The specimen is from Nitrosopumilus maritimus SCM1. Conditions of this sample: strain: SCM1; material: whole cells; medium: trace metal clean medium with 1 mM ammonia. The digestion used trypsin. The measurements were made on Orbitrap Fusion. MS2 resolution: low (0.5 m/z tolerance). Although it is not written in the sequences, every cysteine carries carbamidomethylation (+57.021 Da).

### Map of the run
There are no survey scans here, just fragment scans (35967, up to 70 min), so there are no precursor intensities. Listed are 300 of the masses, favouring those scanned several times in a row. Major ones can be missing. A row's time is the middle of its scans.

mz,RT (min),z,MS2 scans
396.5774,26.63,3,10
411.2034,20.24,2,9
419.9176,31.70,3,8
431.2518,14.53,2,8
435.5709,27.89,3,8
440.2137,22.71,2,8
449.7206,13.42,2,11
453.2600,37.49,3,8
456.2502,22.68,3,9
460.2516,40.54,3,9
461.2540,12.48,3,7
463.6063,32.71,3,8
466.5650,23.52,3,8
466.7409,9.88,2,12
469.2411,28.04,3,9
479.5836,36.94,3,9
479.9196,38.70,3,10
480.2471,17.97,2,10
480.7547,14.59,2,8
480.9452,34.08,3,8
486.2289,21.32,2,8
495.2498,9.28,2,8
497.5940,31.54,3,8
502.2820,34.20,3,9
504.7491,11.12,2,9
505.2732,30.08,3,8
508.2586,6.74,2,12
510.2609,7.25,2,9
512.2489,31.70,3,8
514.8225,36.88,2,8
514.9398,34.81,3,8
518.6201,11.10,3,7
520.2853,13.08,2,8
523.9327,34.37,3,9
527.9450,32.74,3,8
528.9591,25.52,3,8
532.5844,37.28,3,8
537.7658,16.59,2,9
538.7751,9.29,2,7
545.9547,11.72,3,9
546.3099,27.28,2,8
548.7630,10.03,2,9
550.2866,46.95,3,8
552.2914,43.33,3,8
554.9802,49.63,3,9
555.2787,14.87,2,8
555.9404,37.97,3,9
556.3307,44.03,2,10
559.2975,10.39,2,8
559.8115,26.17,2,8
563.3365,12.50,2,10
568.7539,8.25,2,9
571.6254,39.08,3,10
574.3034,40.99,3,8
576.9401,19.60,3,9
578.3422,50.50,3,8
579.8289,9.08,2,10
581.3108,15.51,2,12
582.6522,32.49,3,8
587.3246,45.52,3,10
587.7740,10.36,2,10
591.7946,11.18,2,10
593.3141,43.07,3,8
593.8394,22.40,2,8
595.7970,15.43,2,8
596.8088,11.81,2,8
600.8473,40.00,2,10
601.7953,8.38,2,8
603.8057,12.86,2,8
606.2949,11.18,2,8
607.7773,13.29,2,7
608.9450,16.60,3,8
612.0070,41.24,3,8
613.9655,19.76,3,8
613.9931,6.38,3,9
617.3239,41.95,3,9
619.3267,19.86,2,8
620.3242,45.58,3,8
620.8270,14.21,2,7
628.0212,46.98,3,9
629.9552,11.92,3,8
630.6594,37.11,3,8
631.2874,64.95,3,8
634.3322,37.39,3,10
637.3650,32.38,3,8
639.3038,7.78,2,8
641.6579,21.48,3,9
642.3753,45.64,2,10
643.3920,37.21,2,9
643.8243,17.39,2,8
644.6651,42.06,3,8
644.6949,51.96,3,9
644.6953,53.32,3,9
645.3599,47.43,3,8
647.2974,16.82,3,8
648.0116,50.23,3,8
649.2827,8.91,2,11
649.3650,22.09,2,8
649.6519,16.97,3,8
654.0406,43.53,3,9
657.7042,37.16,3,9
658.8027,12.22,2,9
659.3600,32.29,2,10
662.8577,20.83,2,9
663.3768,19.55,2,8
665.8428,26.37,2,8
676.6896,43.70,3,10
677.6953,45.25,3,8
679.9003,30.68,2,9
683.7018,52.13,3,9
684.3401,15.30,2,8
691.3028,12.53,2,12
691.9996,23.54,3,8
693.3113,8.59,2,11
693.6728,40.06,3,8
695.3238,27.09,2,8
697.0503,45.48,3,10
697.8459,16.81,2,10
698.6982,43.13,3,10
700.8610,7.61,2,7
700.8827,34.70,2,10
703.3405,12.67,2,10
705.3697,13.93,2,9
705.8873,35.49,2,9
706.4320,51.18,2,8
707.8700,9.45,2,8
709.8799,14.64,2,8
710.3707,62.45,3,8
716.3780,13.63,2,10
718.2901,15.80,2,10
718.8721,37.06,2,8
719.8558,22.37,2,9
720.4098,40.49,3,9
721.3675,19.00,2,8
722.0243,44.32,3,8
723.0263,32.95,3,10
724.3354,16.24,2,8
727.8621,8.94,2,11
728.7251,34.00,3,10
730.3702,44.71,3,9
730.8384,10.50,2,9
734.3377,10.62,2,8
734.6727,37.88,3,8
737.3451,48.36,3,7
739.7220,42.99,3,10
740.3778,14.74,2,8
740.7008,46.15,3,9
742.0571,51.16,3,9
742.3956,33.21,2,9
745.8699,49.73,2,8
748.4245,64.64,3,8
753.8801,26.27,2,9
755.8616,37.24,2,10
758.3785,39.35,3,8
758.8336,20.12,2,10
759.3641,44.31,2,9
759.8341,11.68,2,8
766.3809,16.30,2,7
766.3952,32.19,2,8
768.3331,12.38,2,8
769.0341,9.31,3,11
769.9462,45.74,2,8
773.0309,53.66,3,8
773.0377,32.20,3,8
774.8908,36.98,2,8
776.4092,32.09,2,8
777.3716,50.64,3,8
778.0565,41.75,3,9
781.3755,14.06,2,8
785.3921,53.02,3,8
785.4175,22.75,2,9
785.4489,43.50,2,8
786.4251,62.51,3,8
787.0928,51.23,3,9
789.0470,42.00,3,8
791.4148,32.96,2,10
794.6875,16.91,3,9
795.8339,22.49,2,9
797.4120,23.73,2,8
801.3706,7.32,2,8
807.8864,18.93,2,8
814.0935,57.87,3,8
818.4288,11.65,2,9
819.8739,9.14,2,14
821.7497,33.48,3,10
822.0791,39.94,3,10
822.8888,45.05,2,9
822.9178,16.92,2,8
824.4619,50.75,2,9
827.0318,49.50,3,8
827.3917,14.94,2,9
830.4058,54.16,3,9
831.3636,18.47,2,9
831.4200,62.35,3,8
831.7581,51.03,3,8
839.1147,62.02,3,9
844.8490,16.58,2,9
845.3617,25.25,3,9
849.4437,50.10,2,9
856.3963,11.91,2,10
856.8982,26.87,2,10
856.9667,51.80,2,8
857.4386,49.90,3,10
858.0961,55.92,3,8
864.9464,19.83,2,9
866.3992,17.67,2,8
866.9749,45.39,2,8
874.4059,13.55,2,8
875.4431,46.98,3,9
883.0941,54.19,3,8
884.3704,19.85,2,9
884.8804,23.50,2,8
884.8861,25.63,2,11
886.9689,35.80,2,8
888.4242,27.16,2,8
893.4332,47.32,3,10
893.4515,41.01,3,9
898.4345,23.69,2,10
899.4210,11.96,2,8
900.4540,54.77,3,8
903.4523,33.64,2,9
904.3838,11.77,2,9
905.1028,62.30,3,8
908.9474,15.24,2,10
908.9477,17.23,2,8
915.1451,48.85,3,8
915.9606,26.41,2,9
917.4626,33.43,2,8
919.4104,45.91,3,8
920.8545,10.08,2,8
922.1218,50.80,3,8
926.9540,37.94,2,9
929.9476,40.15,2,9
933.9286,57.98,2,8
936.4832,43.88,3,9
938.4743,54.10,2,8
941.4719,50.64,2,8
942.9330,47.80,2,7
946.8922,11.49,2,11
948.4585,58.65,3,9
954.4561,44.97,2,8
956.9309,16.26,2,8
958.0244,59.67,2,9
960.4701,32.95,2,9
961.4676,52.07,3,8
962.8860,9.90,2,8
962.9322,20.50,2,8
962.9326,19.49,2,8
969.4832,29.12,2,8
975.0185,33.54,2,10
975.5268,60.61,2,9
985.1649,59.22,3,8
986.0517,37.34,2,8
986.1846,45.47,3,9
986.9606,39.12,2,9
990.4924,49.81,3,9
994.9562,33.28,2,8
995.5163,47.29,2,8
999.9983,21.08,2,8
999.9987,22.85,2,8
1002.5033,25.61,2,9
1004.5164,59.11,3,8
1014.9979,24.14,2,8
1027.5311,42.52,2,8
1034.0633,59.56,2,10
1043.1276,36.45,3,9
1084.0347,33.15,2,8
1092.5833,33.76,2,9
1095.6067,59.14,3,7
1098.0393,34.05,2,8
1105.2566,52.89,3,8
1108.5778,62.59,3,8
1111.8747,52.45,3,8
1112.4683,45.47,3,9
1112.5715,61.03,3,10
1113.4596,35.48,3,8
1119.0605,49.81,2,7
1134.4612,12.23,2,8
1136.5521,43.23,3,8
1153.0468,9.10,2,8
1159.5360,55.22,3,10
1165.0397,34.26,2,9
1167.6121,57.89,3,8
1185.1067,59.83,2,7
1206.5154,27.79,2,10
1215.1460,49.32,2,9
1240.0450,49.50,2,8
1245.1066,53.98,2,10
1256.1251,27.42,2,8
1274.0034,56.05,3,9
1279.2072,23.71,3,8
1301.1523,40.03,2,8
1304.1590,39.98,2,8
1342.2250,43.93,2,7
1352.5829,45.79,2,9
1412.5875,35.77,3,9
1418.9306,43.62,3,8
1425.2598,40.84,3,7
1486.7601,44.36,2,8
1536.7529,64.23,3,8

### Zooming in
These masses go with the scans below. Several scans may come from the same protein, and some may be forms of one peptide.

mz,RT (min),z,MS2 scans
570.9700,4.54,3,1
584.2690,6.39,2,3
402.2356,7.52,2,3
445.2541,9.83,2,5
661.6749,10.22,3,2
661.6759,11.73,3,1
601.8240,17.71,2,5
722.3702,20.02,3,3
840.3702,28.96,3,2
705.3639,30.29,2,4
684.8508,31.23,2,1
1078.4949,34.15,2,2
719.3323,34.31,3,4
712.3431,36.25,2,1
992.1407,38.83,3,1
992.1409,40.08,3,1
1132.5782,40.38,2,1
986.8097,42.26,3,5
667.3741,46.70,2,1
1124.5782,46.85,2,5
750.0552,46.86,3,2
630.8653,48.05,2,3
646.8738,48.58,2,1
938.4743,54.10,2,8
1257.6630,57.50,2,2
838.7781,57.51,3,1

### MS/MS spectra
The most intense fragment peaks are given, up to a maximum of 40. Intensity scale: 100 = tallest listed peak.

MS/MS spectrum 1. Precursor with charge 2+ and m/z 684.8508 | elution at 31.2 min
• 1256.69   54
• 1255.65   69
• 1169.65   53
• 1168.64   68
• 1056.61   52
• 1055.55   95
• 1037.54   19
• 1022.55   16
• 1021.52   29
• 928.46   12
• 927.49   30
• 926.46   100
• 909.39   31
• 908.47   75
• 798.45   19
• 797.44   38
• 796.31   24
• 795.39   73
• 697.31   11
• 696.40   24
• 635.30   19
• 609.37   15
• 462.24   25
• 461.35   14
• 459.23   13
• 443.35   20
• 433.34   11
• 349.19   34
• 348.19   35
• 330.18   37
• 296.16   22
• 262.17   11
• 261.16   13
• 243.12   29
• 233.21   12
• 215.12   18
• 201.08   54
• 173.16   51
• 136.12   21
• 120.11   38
Shortlist:
#1 ISLEETSFLSDK: very strong
Peak identities: 926.46: y8, 1055.55: y9, 1255.65: y11, 1168.64: y10, 201.08: b2, 1256.69: y11 M+1, 1169.65: y10 M+1, 1056.61: y9 M+1, 173.16: a2, 797.44: y7, 120.11: imm F, 927.49: y8 M+1, 462.24: y4, 696.40: y6, 296.16: b3-H2O, 443.35: b4, 1037.54: y9-H2O, 798.45: y7 M+1, 609.37: y5, 697.31: y6 M+1, 262.17: y2

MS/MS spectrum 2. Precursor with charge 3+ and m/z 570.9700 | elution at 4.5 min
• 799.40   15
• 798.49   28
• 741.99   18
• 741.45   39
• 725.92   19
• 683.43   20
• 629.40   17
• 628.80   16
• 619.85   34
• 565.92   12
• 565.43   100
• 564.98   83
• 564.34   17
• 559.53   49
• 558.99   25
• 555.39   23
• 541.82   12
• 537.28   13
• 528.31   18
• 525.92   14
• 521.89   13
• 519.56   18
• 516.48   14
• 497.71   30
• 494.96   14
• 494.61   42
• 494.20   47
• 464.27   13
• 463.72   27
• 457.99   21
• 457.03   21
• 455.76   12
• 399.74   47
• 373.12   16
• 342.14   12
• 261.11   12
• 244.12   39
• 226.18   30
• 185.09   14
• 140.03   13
Shortlist:
#1 ETPKAEEKPAKEEPK: strong
Peak identities: 564.98: prec-H2O+++, 399.74: y7++, 494.61: y13+++, 244.12: y2, 226.18: y2-H2O, 798.49: y7, 463.72: y8++, 683.43: y6-H2O or y12-H2O++, 528.31: y9++ or y14+++, 628.80: y11++, 373.12: y3, 799.40: y7 M+1

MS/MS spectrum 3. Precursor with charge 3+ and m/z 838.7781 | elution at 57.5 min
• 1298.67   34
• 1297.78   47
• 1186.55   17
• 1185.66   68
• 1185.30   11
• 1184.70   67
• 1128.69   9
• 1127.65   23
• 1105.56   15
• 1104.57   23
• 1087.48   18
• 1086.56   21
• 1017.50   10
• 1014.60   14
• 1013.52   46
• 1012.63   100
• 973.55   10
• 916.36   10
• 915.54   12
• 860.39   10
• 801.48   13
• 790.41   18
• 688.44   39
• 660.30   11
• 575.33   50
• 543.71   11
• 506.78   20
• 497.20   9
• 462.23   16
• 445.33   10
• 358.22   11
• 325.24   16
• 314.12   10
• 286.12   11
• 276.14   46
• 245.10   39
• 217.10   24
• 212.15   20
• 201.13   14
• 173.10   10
Shortlist:
#1 MLISTDELNSILGDPNLILADTR: very strong
Peak identities: 1012.63: y9, 1184.70: y11, 575.33: y5, 1297.78: y12, 276.14: y2, 1013.52: y9 M+1, 245.10: b2, 688.44: y6, 1298.67: y12 M+1, 217.10: a2, 1127.65: y10, 1104.57: b10, 1086.56: b10-H2O, 506.78: y9++, 1087.48: b10-H2O M+1, 790.41: b7, 462.23: y4, 1105.56: b10 M+1, 801.48: y7, 915.54: y8, 358.22: b3, 1017.50: b9, 445.33: b4, 1128.69: y10 M+1

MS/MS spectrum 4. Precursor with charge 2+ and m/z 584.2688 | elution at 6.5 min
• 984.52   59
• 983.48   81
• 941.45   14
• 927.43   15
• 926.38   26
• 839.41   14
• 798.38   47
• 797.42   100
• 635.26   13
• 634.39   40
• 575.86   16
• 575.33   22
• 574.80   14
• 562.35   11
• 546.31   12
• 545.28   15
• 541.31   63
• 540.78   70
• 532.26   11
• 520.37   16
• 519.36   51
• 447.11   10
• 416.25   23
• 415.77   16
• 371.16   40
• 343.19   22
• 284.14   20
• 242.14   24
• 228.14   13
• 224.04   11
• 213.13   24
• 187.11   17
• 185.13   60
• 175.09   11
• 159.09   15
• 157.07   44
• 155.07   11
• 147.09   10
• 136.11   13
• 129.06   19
Shortlist:
#1 SPGEYDGSTVR: very strong
Peak identities: 797.42: y7, 983.48: y9, 540.78: y10++, 185.13: b2, 984.52: y9 M+1, 519.36: y5, 798.38: y7 M+1, 157.07: a2, 634.39: y6, 371.16: b4, 926.38: y8, 242.14: b3, 575.33: prec-H2O++, 343.19: a4, 520.37: y5 M+1, 927.43: y8 M+1, 635.26: y6 M+1, 136.11: imm Y, 175.09: y1

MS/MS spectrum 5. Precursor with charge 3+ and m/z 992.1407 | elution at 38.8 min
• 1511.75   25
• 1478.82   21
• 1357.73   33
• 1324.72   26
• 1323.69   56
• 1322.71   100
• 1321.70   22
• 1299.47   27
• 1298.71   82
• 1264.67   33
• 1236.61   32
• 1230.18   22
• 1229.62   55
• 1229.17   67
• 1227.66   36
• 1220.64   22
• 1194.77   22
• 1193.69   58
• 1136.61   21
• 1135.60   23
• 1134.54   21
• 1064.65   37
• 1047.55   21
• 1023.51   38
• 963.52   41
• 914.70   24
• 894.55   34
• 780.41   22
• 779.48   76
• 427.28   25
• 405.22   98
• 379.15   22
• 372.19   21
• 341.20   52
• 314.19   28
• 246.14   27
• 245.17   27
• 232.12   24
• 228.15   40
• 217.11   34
Shortlist:
#1 MLCIPM[+15.9949]DHGISNGPIEGLEDPASTIYK: strong
Peak identities: 1322.71: y12, 405.22: b3, 779.48: y7, 1229.17: y23++, 1193.69: y11, 1323.69: y12 M+1, 1023.51: y9, 894.55: y8, 217.11: a2, 245.17: b2, 1511.75: a14, 1194.77: y11 M+1, 780.41: y7 M+1, 1136.61: y10

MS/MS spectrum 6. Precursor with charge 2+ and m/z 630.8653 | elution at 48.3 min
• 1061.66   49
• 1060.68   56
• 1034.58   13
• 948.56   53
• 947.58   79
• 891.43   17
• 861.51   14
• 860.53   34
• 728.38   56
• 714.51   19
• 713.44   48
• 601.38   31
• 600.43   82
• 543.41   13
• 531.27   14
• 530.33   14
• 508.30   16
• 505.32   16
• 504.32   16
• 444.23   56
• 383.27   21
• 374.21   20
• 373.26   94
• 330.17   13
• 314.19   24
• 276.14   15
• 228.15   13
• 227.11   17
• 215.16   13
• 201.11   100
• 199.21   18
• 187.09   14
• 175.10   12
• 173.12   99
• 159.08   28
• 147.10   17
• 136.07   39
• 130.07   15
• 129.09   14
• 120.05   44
Shortlist:
#1 SLLSFLGVAPEK: very strong
Peak identities: 201.11: b2, 173.12: a2, 373.26: y3, 600.43: y6, 947.58: y9, 1060.68: y10, 444.23: y4, 948.56: y9 M+1, 713.44: y7, 120.05: imm F, 860.53: y8, 601.38: y6 M+1, 314.19: b3, 383.27: b4-H2O, 374.21: y3 M+1, 714.51: y7 M+1, 147.10: y1, 276.14: y2, 130.07: y1-NH3, 530.33: b5-H2O, 861.51: y8 M+1, 129.09: y1-H2O, 543.41: y5

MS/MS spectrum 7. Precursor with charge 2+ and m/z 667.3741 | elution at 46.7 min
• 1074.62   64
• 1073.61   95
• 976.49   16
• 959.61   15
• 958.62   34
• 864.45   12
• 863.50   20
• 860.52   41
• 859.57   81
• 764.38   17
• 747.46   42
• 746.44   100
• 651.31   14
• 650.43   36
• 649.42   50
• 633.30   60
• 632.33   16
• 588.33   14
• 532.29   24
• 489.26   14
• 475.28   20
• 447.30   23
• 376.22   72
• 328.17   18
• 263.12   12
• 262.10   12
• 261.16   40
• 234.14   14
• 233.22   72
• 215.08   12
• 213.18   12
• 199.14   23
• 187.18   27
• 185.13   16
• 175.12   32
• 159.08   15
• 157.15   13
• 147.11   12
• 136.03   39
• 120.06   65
Shortlist:
#1 FLDVLITEIDR: very strong
Peak identities: 746.44: y6, 1073.61: y9, 859.57: y7, 233.22: a2, 376.22: b3, 1074.62: y9 M+1, 633.30: y5, 747.46: y6 M+1, 860.52: y7 M+1, 261.16: b2, 958.62: y8, 175.12: y1, 532.29: y4, 447.30: a4, 475.28: b4, 959.61: y8 M+1, 588.33: b5, 157.15: y1-H2O

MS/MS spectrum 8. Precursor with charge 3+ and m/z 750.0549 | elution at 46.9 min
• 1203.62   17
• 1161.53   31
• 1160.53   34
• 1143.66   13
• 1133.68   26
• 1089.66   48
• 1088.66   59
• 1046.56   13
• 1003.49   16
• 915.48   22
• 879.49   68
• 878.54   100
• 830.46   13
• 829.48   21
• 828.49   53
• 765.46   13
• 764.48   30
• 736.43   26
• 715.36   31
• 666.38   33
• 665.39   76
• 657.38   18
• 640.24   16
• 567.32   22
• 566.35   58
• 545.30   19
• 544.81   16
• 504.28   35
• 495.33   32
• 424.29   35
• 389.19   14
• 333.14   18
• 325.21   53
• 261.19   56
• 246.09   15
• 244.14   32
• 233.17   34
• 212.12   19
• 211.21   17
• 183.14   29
Shortlist:
#1 FLQDPNISMNPLNVVAAYNK: very strong
Peak identities: 878.54: y8, 665.39: y6, 879.49: y8 M+1, 1088.66: y10, 566.35: y5, 261.19: y2 or b2, 828.49: b7, 1089.66: y10 M+1, 504.28: b4, 424.29: y3, 233.17: a2, 1160.53: b10, 666.38: y6 M+1, 495.33: y4, 715.36: b6, 1161.53: b10 M+1, 764.48: y7, 567.32: y5 M+1, 915.48: b8, 829.48: b7 M+1, 545.30: y10++, 333.14: y6++, 389.19: b3, 765.46: y7 M+1, 1046.56: b9

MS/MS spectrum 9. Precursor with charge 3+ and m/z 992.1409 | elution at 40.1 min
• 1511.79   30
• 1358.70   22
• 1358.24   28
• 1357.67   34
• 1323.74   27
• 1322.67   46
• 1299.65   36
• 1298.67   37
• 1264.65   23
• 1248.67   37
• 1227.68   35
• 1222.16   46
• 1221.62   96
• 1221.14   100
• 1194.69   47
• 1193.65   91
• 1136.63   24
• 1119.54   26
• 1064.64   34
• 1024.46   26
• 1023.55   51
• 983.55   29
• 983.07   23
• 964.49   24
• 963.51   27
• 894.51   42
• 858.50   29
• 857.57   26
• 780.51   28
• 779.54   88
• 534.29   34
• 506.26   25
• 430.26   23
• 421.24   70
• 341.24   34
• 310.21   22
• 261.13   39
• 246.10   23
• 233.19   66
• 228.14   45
Same precursor as scan 5. A modification may sit on another residue here, which would move the fragments between the two sites. Shared peaks include that scan's y7, y8, y9, y10, y11 and y12.
Shortlist:
#1 M[+15.9949]LCIPMDHGISNGPIEGLEDPASTIYK: strong
Peak identities: 1221.14: y23++, 1193.65: y11, 779.54: y7, 421.24: b3, 233.19: a2, 1023.55: y9, 1194.69: y11 M+1, 1322.67: y12, 894.51: y8, 261.13: b2, 1357.67: y25++, 534.29: b4, 780.51: y7 M+1, 1323.74: y12 M+1, 1024.46: y9 M+1, 1119.54: y10-NH3, 506.26: a4 or y4-H2O, 1136.63: y10, 310.21: y2

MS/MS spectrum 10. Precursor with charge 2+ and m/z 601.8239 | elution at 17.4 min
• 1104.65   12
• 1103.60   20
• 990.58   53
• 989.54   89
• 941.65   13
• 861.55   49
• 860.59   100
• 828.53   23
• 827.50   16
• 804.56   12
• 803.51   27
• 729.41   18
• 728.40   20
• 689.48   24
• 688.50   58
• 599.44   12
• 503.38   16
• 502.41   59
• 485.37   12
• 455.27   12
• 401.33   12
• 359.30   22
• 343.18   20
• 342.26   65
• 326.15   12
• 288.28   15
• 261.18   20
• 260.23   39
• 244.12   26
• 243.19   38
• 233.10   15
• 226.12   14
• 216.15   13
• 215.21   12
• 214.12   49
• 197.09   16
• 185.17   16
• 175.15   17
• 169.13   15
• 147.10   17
Shortlist:
#1 VNEGDSVTILR: very strong
Peak identities: 860.59: y8, 989.54: y9, 502.41: y4, 688.50: y6, 990.58: y9 M+1, 214.12: b2, 861.55: y8 M+1, 803.51: y7, 689.48: y6 M+1, 343.18: b3, 1103.60: y10, 175.15: y1, 197.09: b2-NH3, 503.38: y4 M+1, 288.28: y2, 804.56: y7 M+1, 485.37: y4-NH3, 1104.65: y10 M+1, 401.33: y3, 326.15: b3-NH3

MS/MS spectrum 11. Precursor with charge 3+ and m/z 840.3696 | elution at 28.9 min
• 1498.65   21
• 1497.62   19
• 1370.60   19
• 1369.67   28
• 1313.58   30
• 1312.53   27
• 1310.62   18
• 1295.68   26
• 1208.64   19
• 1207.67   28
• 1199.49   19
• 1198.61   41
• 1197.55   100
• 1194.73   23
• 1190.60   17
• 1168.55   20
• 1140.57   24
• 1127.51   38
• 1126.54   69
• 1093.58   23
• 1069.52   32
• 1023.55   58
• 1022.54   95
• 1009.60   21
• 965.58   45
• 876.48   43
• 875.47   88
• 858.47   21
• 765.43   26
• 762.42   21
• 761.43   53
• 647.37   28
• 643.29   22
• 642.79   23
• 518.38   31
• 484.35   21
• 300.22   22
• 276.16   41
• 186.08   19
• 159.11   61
Shortlist:
#1 IWQEHSDDDWGQFNNEEITR: very strong
Peak identities: 1022.54: y8, 875.47: y7, 1126.54: b9, 159.11: imm W, 1023.55: y8 M+1, 761.43: y6, 876.48: y7 M+1, 276.16: y2, 1127.51: b9 M+1, 518.38: y4, 1369.67: b11, 1207.67: y10, 647.37: y5, 1312.53: b10, 1194.73: y19-H2O++, 300.22: b2, 762.42: y6 M+1, 1498.65: b12 M+1, 858.47: y7-NH3, 1208.64: y10 M+1, 1370.60: b11 M+1, 1497.62: b12, 1190.60: y10-NH3

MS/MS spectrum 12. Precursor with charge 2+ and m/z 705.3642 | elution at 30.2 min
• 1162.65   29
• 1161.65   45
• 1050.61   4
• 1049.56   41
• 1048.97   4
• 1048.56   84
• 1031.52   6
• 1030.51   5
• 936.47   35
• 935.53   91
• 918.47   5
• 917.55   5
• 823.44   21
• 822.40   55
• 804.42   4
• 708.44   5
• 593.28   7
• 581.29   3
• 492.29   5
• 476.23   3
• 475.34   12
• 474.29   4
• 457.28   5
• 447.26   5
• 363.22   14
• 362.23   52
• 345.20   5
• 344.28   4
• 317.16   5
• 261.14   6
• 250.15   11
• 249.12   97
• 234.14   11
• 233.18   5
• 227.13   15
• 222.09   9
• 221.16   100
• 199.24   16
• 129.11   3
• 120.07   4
Shortlist:
#1 TFILLDNTEESK: very strong
Peak identities: 221.16: a2, 249.12: b2, 935.53: y8, 1048.56: y9, 822.40: y7, 362.23: b3, 1161.65: y10, 936.47: y8 M+1, 1162.65: y10 M+1, 823.44: y7 M+1, 363.22: y3, 475.34: b4, 234.14: y2, 593.28: y5, 1031.52: y9-NH3, 492.29: y4, 917.55: y8-H2O, 447.26: a4, 457.28: b4-H2O, 474.29: y4-H2O, 120.07: imm F, 344.28: b3-H2O, 804.42: y7-H2O, 129.11: y1-H2O, 476.23: b4 M+1, 581.29: y10++

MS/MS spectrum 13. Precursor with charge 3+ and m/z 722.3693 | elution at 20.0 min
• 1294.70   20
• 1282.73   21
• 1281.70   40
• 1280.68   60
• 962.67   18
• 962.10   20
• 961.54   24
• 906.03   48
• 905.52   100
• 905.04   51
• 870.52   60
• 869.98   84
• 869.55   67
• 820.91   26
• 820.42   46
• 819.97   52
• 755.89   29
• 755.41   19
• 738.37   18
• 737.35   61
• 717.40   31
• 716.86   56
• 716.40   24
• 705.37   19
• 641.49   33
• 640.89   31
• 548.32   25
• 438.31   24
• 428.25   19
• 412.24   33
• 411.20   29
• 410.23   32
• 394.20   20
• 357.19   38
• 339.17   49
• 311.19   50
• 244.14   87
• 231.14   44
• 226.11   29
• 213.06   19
Shortlist:
#1 ENLAVETKPNGFKPSDFSGK: strong
Peak identities: 244.14: b2, 869.55: y16++, 737.35: y7, 1280.68: y12, 819.97: y15++, 905.04: y17++, 339.17: b3-H2O, 1281.70: y12 M+1, 357.19: b3, 410.23: b4-H2O, 640.89: y12++, 226.11: b2-H2O, 755.89: y14++, 438.31: y4, 961.54: y18++, 716.40: prec-H2O+++, 428.25: b4, 738.37: y7 M+1

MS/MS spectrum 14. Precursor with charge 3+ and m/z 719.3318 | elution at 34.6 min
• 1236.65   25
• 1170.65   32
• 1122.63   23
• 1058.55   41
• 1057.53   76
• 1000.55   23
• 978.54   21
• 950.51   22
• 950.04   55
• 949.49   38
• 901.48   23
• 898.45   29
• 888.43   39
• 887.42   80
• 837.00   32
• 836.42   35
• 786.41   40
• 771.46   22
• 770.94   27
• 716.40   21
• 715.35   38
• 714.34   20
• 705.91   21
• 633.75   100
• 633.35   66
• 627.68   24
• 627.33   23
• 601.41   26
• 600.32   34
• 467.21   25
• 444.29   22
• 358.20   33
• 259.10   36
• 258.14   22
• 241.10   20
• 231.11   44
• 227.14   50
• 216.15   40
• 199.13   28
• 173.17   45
Shortlist:
#1 EEPEMLEQLGLTADQCHR: very strong
Peak identities: 633.75: y16+++, 887.42: y7, 1057.53: y9, 231.11: a2, 1058.55: y9 M+1, 786.41: y6, 888.43: y7 M+1, 715.35: y5, 949.49: y16++, 259.10: b2, 836.42: y14++, 600.32: y4, 358.20: y5++, 1170.65: y10, 770.94: y13++, 467.21: b4-H2O, 627.68: y16-H2O+++ or y16-NH3+++, 1000.55: y8, 444.29: y7++, 716.40: y5 M+1, 241.10: b2-H2O, 714.34: y12++

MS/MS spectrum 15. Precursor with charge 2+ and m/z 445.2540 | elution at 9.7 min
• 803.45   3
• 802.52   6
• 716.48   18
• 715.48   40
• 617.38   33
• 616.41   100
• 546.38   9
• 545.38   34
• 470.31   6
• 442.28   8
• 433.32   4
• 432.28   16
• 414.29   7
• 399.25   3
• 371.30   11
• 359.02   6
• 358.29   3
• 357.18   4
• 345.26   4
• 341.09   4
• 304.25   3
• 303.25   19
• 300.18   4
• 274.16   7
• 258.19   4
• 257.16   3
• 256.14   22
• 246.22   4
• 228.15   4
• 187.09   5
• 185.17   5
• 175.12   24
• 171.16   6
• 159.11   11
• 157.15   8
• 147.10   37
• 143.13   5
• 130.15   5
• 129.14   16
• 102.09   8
Shortlist:
#1 SSVAIEGVK: very strong
Peak identities: 616.41: y6, 715.48: y7, 147.10: a2 or y1, 545.38: y5, 617.38: y6 M+1, 175.12: b2, 256.14: b3-H2O, 303.25: y3, 716.48: y7 M+1, 432.28: y4, 129.14: y1-H2O, 546.38: y5 M+1, 157.15: b2-H2O, 274.16: b3, 414.29: y4-H2O, 802.52: y8, 345.26: b4, 228.15: y2-H2O, 433.32: y4 M+1, 803.45: y8 M+1

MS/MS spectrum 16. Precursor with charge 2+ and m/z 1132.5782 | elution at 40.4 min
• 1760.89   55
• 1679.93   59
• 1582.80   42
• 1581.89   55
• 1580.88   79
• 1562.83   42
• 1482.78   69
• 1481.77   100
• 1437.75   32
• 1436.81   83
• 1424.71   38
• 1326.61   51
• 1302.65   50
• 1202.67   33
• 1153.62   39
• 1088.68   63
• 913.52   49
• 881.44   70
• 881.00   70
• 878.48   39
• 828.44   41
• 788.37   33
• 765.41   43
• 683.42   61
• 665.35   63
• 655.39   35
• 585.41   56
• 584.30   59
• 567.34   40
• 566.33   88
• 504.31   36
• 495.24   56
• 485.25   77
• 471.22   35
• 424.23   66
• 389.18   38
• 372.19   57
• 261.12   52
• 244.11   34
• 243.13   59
Compared with scan 8, this peptide measures about 16.00 Da heavier. Shared peaks include that scan's b4, b7, y3, y4, y5, y6, y8 and y10.
Shortlist:
#1 FLQDPNISM[+15.9949]NPLNVVAAYNK: very strong
Peak identities: 566.33: y5, 1436.81: y13, 881.00: y16++, 424.23: y3, 665.35: y6, 1088.68: y10, 243.13: y2-H2O or b2-H2O, 584.30: b5-NH3, 372.19: b3-NH3, 495.24: y4, 1760.89: y16, 261.12: y2 or b2, 828.44: b7, 567.34: y5 M+1, 878.48: y8, 389.18: b3, 504.31: b4, 1202.67: y11, 1437.75: y13 M+1

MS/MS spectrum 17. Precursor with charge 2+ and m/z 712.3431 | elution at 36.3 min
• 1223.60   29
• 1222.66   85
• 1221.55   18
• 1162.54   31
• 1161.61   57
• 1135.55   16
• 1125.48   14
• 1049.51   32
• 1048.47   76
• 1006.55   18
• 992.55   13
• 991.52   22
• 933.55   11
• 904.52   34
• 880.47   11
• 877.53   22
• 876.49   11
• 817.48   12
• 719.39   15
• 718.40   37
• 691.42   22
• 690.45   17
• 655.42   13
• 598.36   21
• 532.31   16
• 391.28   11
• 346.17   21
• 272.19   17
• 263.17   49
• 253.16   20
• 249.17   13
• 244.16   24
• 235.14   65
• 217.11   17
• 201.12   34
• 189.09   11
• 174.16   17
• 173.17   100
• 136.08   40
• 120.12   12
Shortlist:
#1 VYLGSWGEWGNR: very strong
Peak identities: 1048.47: y9, 235.14: a2, 1161.61: y10, 263.17: b2, 136.08: imm Y, 718.40: y6, 904.52: y7, 1049.51: y9 M+1, 1162.54: y10 M+1, 991.52: y8, 346.17: y3, 272.19: y2-NH3, 532.31: y4, 1135.55: b10, 719.39: y6 M+1, 992.55: y8 M+1

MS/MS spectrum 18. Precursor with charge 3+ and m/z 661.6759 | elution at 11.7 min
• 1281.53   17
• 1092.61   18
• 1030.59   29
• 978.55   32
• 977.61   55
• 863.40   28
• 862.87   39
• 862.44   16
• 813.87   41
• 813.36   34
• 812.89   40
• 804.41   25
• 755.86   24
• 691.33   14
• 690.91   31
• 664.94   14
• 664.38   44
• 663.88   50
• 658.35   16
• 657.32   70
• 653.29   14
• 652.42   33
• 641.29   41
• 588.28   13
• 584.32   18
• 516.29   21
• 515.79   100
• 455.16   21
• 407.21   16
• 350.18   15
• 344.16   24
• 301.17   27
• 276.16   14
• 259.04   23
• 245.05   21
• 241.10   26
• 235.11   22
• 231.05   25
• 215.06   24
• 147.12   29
Shortlist:
#1 GENIKDPHDPEVVAHVAR: strong
Peak identities: 657.32: b6, 977.61: y9, 663.88: y12++, 652.42: y6, 978.55: y9 M+1, 863.40: a8 or y8-NH3, 301.17: b3, 1092.61: y10, 862.44: y8-H2O, 658.35: b6 M+1, 653.29: y6 M+1

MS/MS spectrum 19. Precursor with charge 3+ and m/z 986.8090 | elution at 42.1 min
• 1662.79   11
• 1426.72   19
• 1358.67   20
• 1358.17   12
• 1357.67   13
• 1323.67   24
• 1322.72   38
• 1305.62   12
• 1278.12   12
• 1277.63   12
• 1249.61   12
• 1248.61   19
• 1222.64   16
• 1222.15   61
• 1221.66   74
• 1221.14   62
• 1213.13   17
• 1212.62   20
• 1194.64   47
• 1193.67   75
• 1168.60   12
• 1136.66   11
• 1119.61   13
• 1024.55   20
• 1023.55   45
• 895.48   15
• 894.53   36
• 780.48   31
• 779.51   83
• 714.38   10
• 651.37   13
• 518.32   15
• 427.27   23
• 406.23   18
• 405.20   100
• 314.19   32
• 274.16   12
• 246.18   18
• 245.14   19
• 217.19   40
Compared with scan 5, this peptide measures about 16.00 Da lighter. The peaks in common include scan 5's b2, b3, y7, y8, y9, y10, y11 and y12. Shifted by that mass, divided by the ion's charge: scan 5's y23++ to 1221.14.
Shortlist:
#1 MLCIPMDHGISNGPIEGLEDPASTIYK: strong
Peak identities: 405.20: b3, 779.51: y7, 1193.67: y11, 1221.14: y23++, 1194.64: y11 M+1, 1023.55: y9, 217.19: a2, 1322.72: y12, 894.53: y8, 780.48: y7 M+1, 1323.67: y12 M+1, 1024.55: y9 M+1, 245.14: b2, 1426.72: b13, 406.23: b3 M+1, 895.48: y8 M+1, 518.32: b4, 1119.61: y10-NH3, 1357.67: y25++, 1278.12: y24++, 1305.62: y12-NH3, 1168.60: b10, 1136.66: y10

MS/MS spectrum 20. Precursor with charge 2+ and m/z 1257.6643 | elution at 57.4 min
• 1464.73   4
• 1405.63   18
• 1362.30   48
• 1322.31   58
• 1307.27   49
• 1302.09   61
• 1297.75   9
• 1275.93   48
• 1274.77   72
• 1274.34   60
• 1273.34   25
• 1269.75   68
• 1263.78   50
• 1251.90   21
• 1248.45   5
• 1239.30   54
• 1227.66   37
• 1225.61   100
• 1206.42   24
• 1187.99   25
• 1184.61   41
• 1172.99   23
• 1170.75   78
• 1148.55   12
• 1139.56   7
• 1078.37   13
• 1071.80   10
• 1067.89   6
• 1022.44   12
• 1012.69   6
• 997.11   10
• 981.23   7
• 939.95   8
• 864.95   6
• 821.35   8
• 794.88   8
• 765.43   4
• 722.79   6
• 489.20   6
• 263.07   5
The same neutral mass as scan 3, in a different charge state and at about the same time. The peaks in common include scan 3's y9, y11 and y12.
Shortlist:
#1 MLISTDELNSILGDPNLILADTR: weak
Peak identities: 1184.61: y11, 1297.75: y12, 1012.69: y9

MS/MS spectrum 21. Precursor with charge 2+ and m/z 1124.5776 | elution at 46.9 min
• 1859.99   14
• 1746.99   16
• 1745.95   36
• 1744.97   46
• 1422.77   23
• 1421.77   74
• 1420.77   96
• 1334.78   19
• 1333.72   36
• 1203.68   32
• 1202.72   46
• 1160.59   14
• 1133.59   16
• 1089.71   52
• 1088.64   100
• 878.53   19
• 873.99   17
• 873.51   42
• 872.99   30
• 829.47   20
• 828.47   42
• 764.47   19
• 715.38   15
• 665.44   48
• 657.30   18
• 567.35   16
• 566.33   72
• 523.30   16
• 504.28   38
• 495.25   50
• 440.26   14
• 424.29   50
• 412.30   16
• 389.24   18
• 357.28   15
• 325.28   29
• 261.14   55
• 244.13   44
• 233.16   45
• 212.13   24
Same neutral mass as scan 8, in a different charge state and at about the same time. Shared peaks include scan 8's b10, y3, y4, y5, y6, y7, y8 and y10.
Shortlist:
#1 FLQDPNISMNPLNVVAAYNK: very strong
Peak identities: 1088.64: y10, 1420.77: y13, 1421.77: y13 M+1, 566.33: y5, 261.14: y2 or b2, 1089.71: y10 M+1, 495.25: y4, 424.29: y3, 665.44: y6, 1744.97: y16, 1202.72: y11, 233.16: a2, 828.47: b7, 504.28: b4, 1333.72: y12, 1745.95: y16 M+1, 1203.68: y11 M+1, 872.99: y16++, 829.47: b7 M+1, 764.47: y7, 878.53: y8, 1334.78: y12 M+1, 389.24: b3, 567.35: y5 M+1, 715.38: b6, 1859.99: y17, 1160.59: b10

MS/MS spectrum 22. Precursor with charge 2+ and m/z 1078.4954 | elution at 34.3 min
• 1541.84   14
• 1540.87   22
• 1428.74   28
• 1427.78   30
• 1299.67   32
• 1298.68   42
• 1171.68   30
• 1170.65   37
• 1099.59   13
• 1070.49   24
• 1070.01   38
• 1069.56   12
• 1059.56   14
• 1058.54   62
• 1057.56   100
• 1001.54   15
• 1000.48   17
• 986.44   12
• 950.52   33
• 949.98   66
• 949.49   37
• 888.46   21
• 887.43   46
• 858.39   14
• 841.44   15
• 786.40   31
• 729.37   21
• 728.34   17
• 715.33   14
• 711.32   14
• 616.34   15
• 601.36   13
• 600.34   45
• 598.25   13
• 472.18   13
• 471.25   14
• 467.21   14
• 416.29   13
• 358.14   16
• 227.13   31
The same neutral mass as scan 14, at another charge and at about the same time. Shared peaks include scan 14's y4, y5, y6, y7, y8, y9, y10 and y16++.
Shortlist:
#1 EEPEMLEQLGLTADQCHR: very strong
Peak identities: 1057.56: y9, 1058.54: y9 M+1, 887.43: y7, 600.34: y4, 1298.68: y11, 1170.65: y10, 949.49: y16++, 1299.67: y11 M+1, 786.40: y6, 1427.78: y12, 1171.68: y10 M+1, 1428.74: y12 M+1, 1540.87: y13, 888.46: y7 M+1, 729.37: b6, 1000.48: y8, 841.44: b7-NH3, 616.34: b5, 711.32: b6-H2O, 1541.84: y13 M+1, 715.33: y5, 858.39: b7, 467.21: b4-H2O, 601.36: y4 M+1, 598.25: b5-H2O, 1099.59: b9, 1069.56: prec-H2O++, 986.44: b8

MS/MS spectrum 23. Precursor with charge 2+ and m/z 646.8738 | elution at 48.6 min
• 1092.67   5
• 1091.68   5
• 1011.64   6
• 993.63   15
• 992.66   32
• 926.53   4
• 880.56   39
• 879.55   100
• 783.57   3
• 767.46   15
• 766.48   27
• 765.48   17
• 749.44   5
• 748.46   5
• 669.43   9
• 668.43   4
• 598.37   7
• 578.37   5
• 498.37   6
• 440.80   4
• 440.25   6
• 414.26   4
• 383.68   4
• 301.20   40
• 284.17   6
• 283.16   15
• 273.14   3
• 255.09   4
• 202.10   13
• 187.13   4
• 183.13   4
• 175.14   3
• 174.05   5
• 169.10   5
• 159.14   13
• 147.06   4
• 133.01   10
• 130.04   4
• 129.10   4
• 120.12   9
Shortlist:
#1 NSVLPLAIFYR: moderate
#2 NSVLLPAIFYR: very weak
Two adjacent residues could be the other way round.
Peak identities for the leading candidate: 879.55: y7, 301.20: b3, 880.56: y7 M+1, 992.66: y8, 765.48: y6-NH3, 283.16: b3-H2O, 993.63: y8 M+1, 202.10: b2, 669.43: y5, 120.12: imm F, 598.37: y4, 440.25: y7++, 1091.68: y9, 174.05: a2, 414.26: b4, 273.14: a3, 175.14: y1

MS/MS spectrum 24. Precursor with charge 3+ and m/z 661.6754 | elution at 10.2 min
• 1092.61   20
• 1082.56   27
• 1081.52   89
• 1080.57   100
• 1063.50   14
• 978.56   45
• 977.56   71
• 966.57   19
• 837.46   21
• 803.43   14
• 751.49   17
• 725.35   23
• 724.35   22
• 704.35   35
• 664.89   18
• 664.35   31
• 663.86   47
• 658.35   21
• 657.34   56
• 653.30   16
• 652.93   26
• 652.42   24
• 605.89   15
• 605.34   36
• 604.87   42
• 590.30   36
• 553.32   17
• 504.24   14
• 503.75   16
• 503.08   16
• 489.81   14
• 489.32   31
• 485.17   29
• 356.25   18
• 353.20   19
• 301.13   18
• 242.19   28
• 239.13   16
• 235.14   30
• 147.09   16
The same precursor as scan 18. Recurring here: that scan's b3, b6, y6, y9, y10 and y12++.
Shortlist:
#1 GENIKDPHDPEVVAHVAR: strong
Peak identities: 977.56: y9, 657.34: b6, 663.86: y12++, 978.56: y9 M+1, 489.32: y9++, 652.42: y6, 658.35: b6 M+1, 1092.61: y10, 301.13: b3, 751.49: y7 or b14++, 553.32: y5, 503.75: b9++

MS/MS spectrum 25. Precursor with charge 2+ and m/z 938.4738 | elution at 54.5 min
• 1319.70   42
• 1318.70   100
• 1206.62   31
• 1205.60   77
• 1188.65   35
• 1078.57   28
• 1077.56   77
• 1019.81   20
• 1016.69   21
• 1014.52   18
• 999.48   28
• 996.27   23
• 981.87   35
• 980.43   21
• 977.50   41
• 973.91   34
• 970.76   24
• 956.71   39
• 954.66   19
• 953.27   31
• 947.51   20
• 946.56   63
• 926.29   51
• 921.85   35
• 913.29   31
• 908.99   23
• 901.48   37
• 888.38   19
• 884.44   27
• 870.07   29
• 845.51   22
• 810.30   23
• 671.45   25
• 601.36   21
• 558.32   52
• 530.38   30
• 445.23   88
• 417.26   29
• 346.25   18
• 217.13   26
Shortlist:
#1 TDLDILQMTEDAIAAGAK: very strong
Peak identities: 1318.70: y13, 445.23: b4, 1205.60: y12, 1077.56: y11, 946.56: y10, 558.32: b5, 1319.70: y13 M+1, 1206.62: y12 M+1, 530.38: y6, 417.26: y5, 1078.57: y11 M+1, 217.13: b2, 671.45: b6, 845.51: y9, 601.36: y7, 947.51: y10 M+1, 888.38: y17++, 346.25: y4, 1014.52: b9-NH3

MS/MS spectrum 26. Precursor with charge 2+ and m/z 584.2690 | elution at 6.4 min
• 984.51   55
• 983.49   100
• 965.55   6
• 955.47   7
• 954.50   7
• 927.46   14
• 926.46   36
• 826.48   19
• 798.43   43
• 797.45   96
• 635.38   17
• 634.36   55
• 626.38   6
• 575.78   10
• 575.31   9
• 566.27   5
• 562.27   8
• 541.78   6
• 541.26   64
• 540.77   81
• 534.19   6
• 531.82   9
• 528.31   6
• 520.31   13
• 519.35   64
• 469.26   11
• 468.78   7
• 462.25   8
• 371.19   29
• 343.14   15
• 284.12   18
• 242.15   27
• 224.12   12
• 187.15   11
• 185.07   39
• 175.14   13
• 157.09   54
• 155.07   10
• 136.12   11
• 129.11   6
Same precursor as scan 4 and at about the same time. The peaks in common include scan 4's b4, y1, y5, y6, y7, y8, y9 and y10++.
Shortlist:
#1 SPGEYDGSTVR: very strong
Peak identities: 983.49: y9, 797.45: y7, 540.77: y10++, 519.35: y5, 634.36: y6, 984.51: y9 M+1, 157.09: a2, 798.43: y7 M+1, 185.07: b2, 926.46: y8, 371.19: b4, 242.15: b3, 635.38: y6 M+1, 343.14: a4, 927.46: y8 M+1, 175.14: y1, 520.31: y5 M+1, 224.12: b3-H2O, 136.12: imm Y, 531.82: y10-H2O++, 575.31: prec-H2O++, 462.25: y4, 534.19: b5

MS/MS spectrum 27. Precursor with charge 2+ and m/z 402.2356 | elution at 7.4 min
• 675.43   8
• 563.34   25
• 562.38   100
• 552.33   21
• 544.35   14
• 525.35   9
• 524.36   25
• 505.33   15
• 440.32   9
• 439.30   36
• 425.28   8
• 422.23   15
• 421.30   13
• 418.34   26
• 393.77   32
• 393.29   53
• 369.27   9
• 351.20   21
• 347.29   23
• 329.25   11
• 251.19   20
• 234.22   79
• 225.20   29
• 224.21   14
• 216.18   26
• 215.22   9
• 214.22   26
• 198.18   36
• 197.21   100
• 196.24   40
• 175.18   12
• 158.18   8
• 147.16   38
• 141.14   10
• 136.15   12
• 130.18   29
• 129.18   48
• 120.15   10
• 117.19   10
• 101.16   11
Shortlist:
#1 QLGSALSK: very strong
Peak identities: 562.38: y6, 234.22: y2, 393.29: prec-H2O++, 129.18: y1-H2O, 147.16: y1, 439.30: b5-H2O, 225.20: b2-NH3, 214.22: a2, 418.34: y4, 216.18: y2-H2O, 563.34: y6 M+1, 347.29: y3, 552.33: b6-H2O, 505.33: y5, 224.21: b2-H2O, 544.35: y6-H2O, 101.16: a1, 329.25: y3-H2O or y7-H2O++, 440.32: b5-H2O M+1, 369.27: b4-NH3, 675.43: y7

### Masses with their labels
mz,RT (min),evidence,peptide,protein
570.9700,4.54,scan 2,ETPKAEEKPAKEEPK,rpl24
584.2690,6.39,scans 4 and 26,SPGEYDGSTVR,Rhodanese domain protein (A9A2R6)
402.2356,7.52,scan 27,QLGSALSK,rpl24
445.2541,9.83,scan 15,SSVAIEGVK,rpl24
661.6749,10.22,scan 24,GENIKDPHDPEVVAHVAR,aroA'
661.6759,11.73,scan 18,GENIKDPHDPEVVAHVAR,aroA'
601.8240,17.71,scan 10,VNEGDSVTILR,rpl24
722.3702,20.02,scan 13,ENLAVETKPNGFKPSDFSGK,Rhodanese domain protein (A9A2R6)
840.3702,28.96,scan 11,IWQEHSDDDWGQFNNEEITR,Endonuclease GajA/Old nuclease/RecF-like AAA domain-containing protein (A9A3N2)
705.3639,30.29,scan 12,TFILLDNTEESK,Endonuclease GajA/Old nuclease/RecF-like AAA domain-containing protein (A9A3N2)
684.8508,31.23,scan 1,ISLEETSFLSDK,Endonuclease GajA/Old nuclease/RecF-like AAA domain-containing protein (A9A3N2)
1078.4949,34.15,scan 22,EEPEMLEQLGLTADQCHR,aroA'
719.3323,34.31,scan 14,EEPEMLEQLGLTADQCHR,aroA'
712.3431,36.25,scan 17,VYLGSWGEWGNR,Rhodanese domain protein (A9A2R6)
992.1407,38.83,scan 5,MLCIPM[+15.9949]DHGISNGPIEGLEDPASTIYK,aroA'
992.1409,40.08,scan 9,M[+15.9949]LCIPMDHGISNGPIEGLEDPASTIYK,aroA'
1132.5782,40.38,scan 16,FLQDPNISM[+15.9949]NPLNVVAAYNK,Endonuclease GajA/Old nuclease/RecF-like AAA domain-containing protein (A9A3N2)
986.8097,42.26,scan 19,MLCIPMDHGISNGPIEGLEDPASTIYK,aroA'
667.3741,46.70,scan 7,FLDVLITEIDR,Transposase (A9A289)
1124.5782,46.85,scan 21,FLQDPNISMNPLNVVAAYNK,Endonuclease GajA/Old nuclease/RecF-like AAA domain-containing protein (A9A3N2)
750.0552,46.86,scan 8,FLQDPNISMNPLNVVAAYNK,Endonuclease GajA/Old nuclease/RecF-like AAA domain-containing protein (A9A3N2)
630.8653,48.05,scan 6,SLLSFLGVAPEK,Rhodanese domain protein (A9A2R6)
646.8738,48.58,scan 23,NSVLPLAIFYR (uncertain),"Endonuclease GajA/Old nuclease/RecF-like AAA domain-containing protein (A9A3N2), if the peptide is right"
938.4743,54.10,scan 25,TDLDILQMTEDAIAAGAK,aroA'
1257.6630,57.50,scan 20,MLISTDELNSILGDPNLILADTR (uncertain),"Rhodanese domain protein (A9A2R6), if the peptide is right"
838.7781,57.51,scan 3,MLISTDELNSILGDPNLILADTR,Rhodanese domain protein (A9A2R6)

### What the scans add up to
- Scans 1, 8, 11, 12, 16 and 21: 4 peptides of Endonuclease GajA/Old nuclease/RecF-like AAA domain-containing protein (Nmar_1398, A9A3N2). These scans cover residues 500-519, 536-547, 625-644 and 650-661 of its 697 residues. Scan 23 may belong here too.
- Scans 2, 10, 15 and 27: 4 peptides of Large ribosomal subunit protein uL24 (rpl24, A9A5I4). These scans cover residues 22-29, 42-52, 70-78 and 139-153 of its 168 residues.
- Scans 3, 4, 6, 13, 17 and 26: 5 peptides of Rhodanese domain protein (Nmar_1697, A9A2R6). These scans cover residues 1-23, 63-74, 115-134, 160-170 and 240-251 of its 258 residues. Scan 20 may belong here too.
- Scans 5, 9, 14, 18, 19, 22, 24 and 25: 4 peptides of 2-amino-3,7-dideoxy-D-threo-hept-6-ulosonate synthase (aroA', A9A236). These scans cover residues 18-44, 115-132, 145-162 and 204-221 of its 260 residues.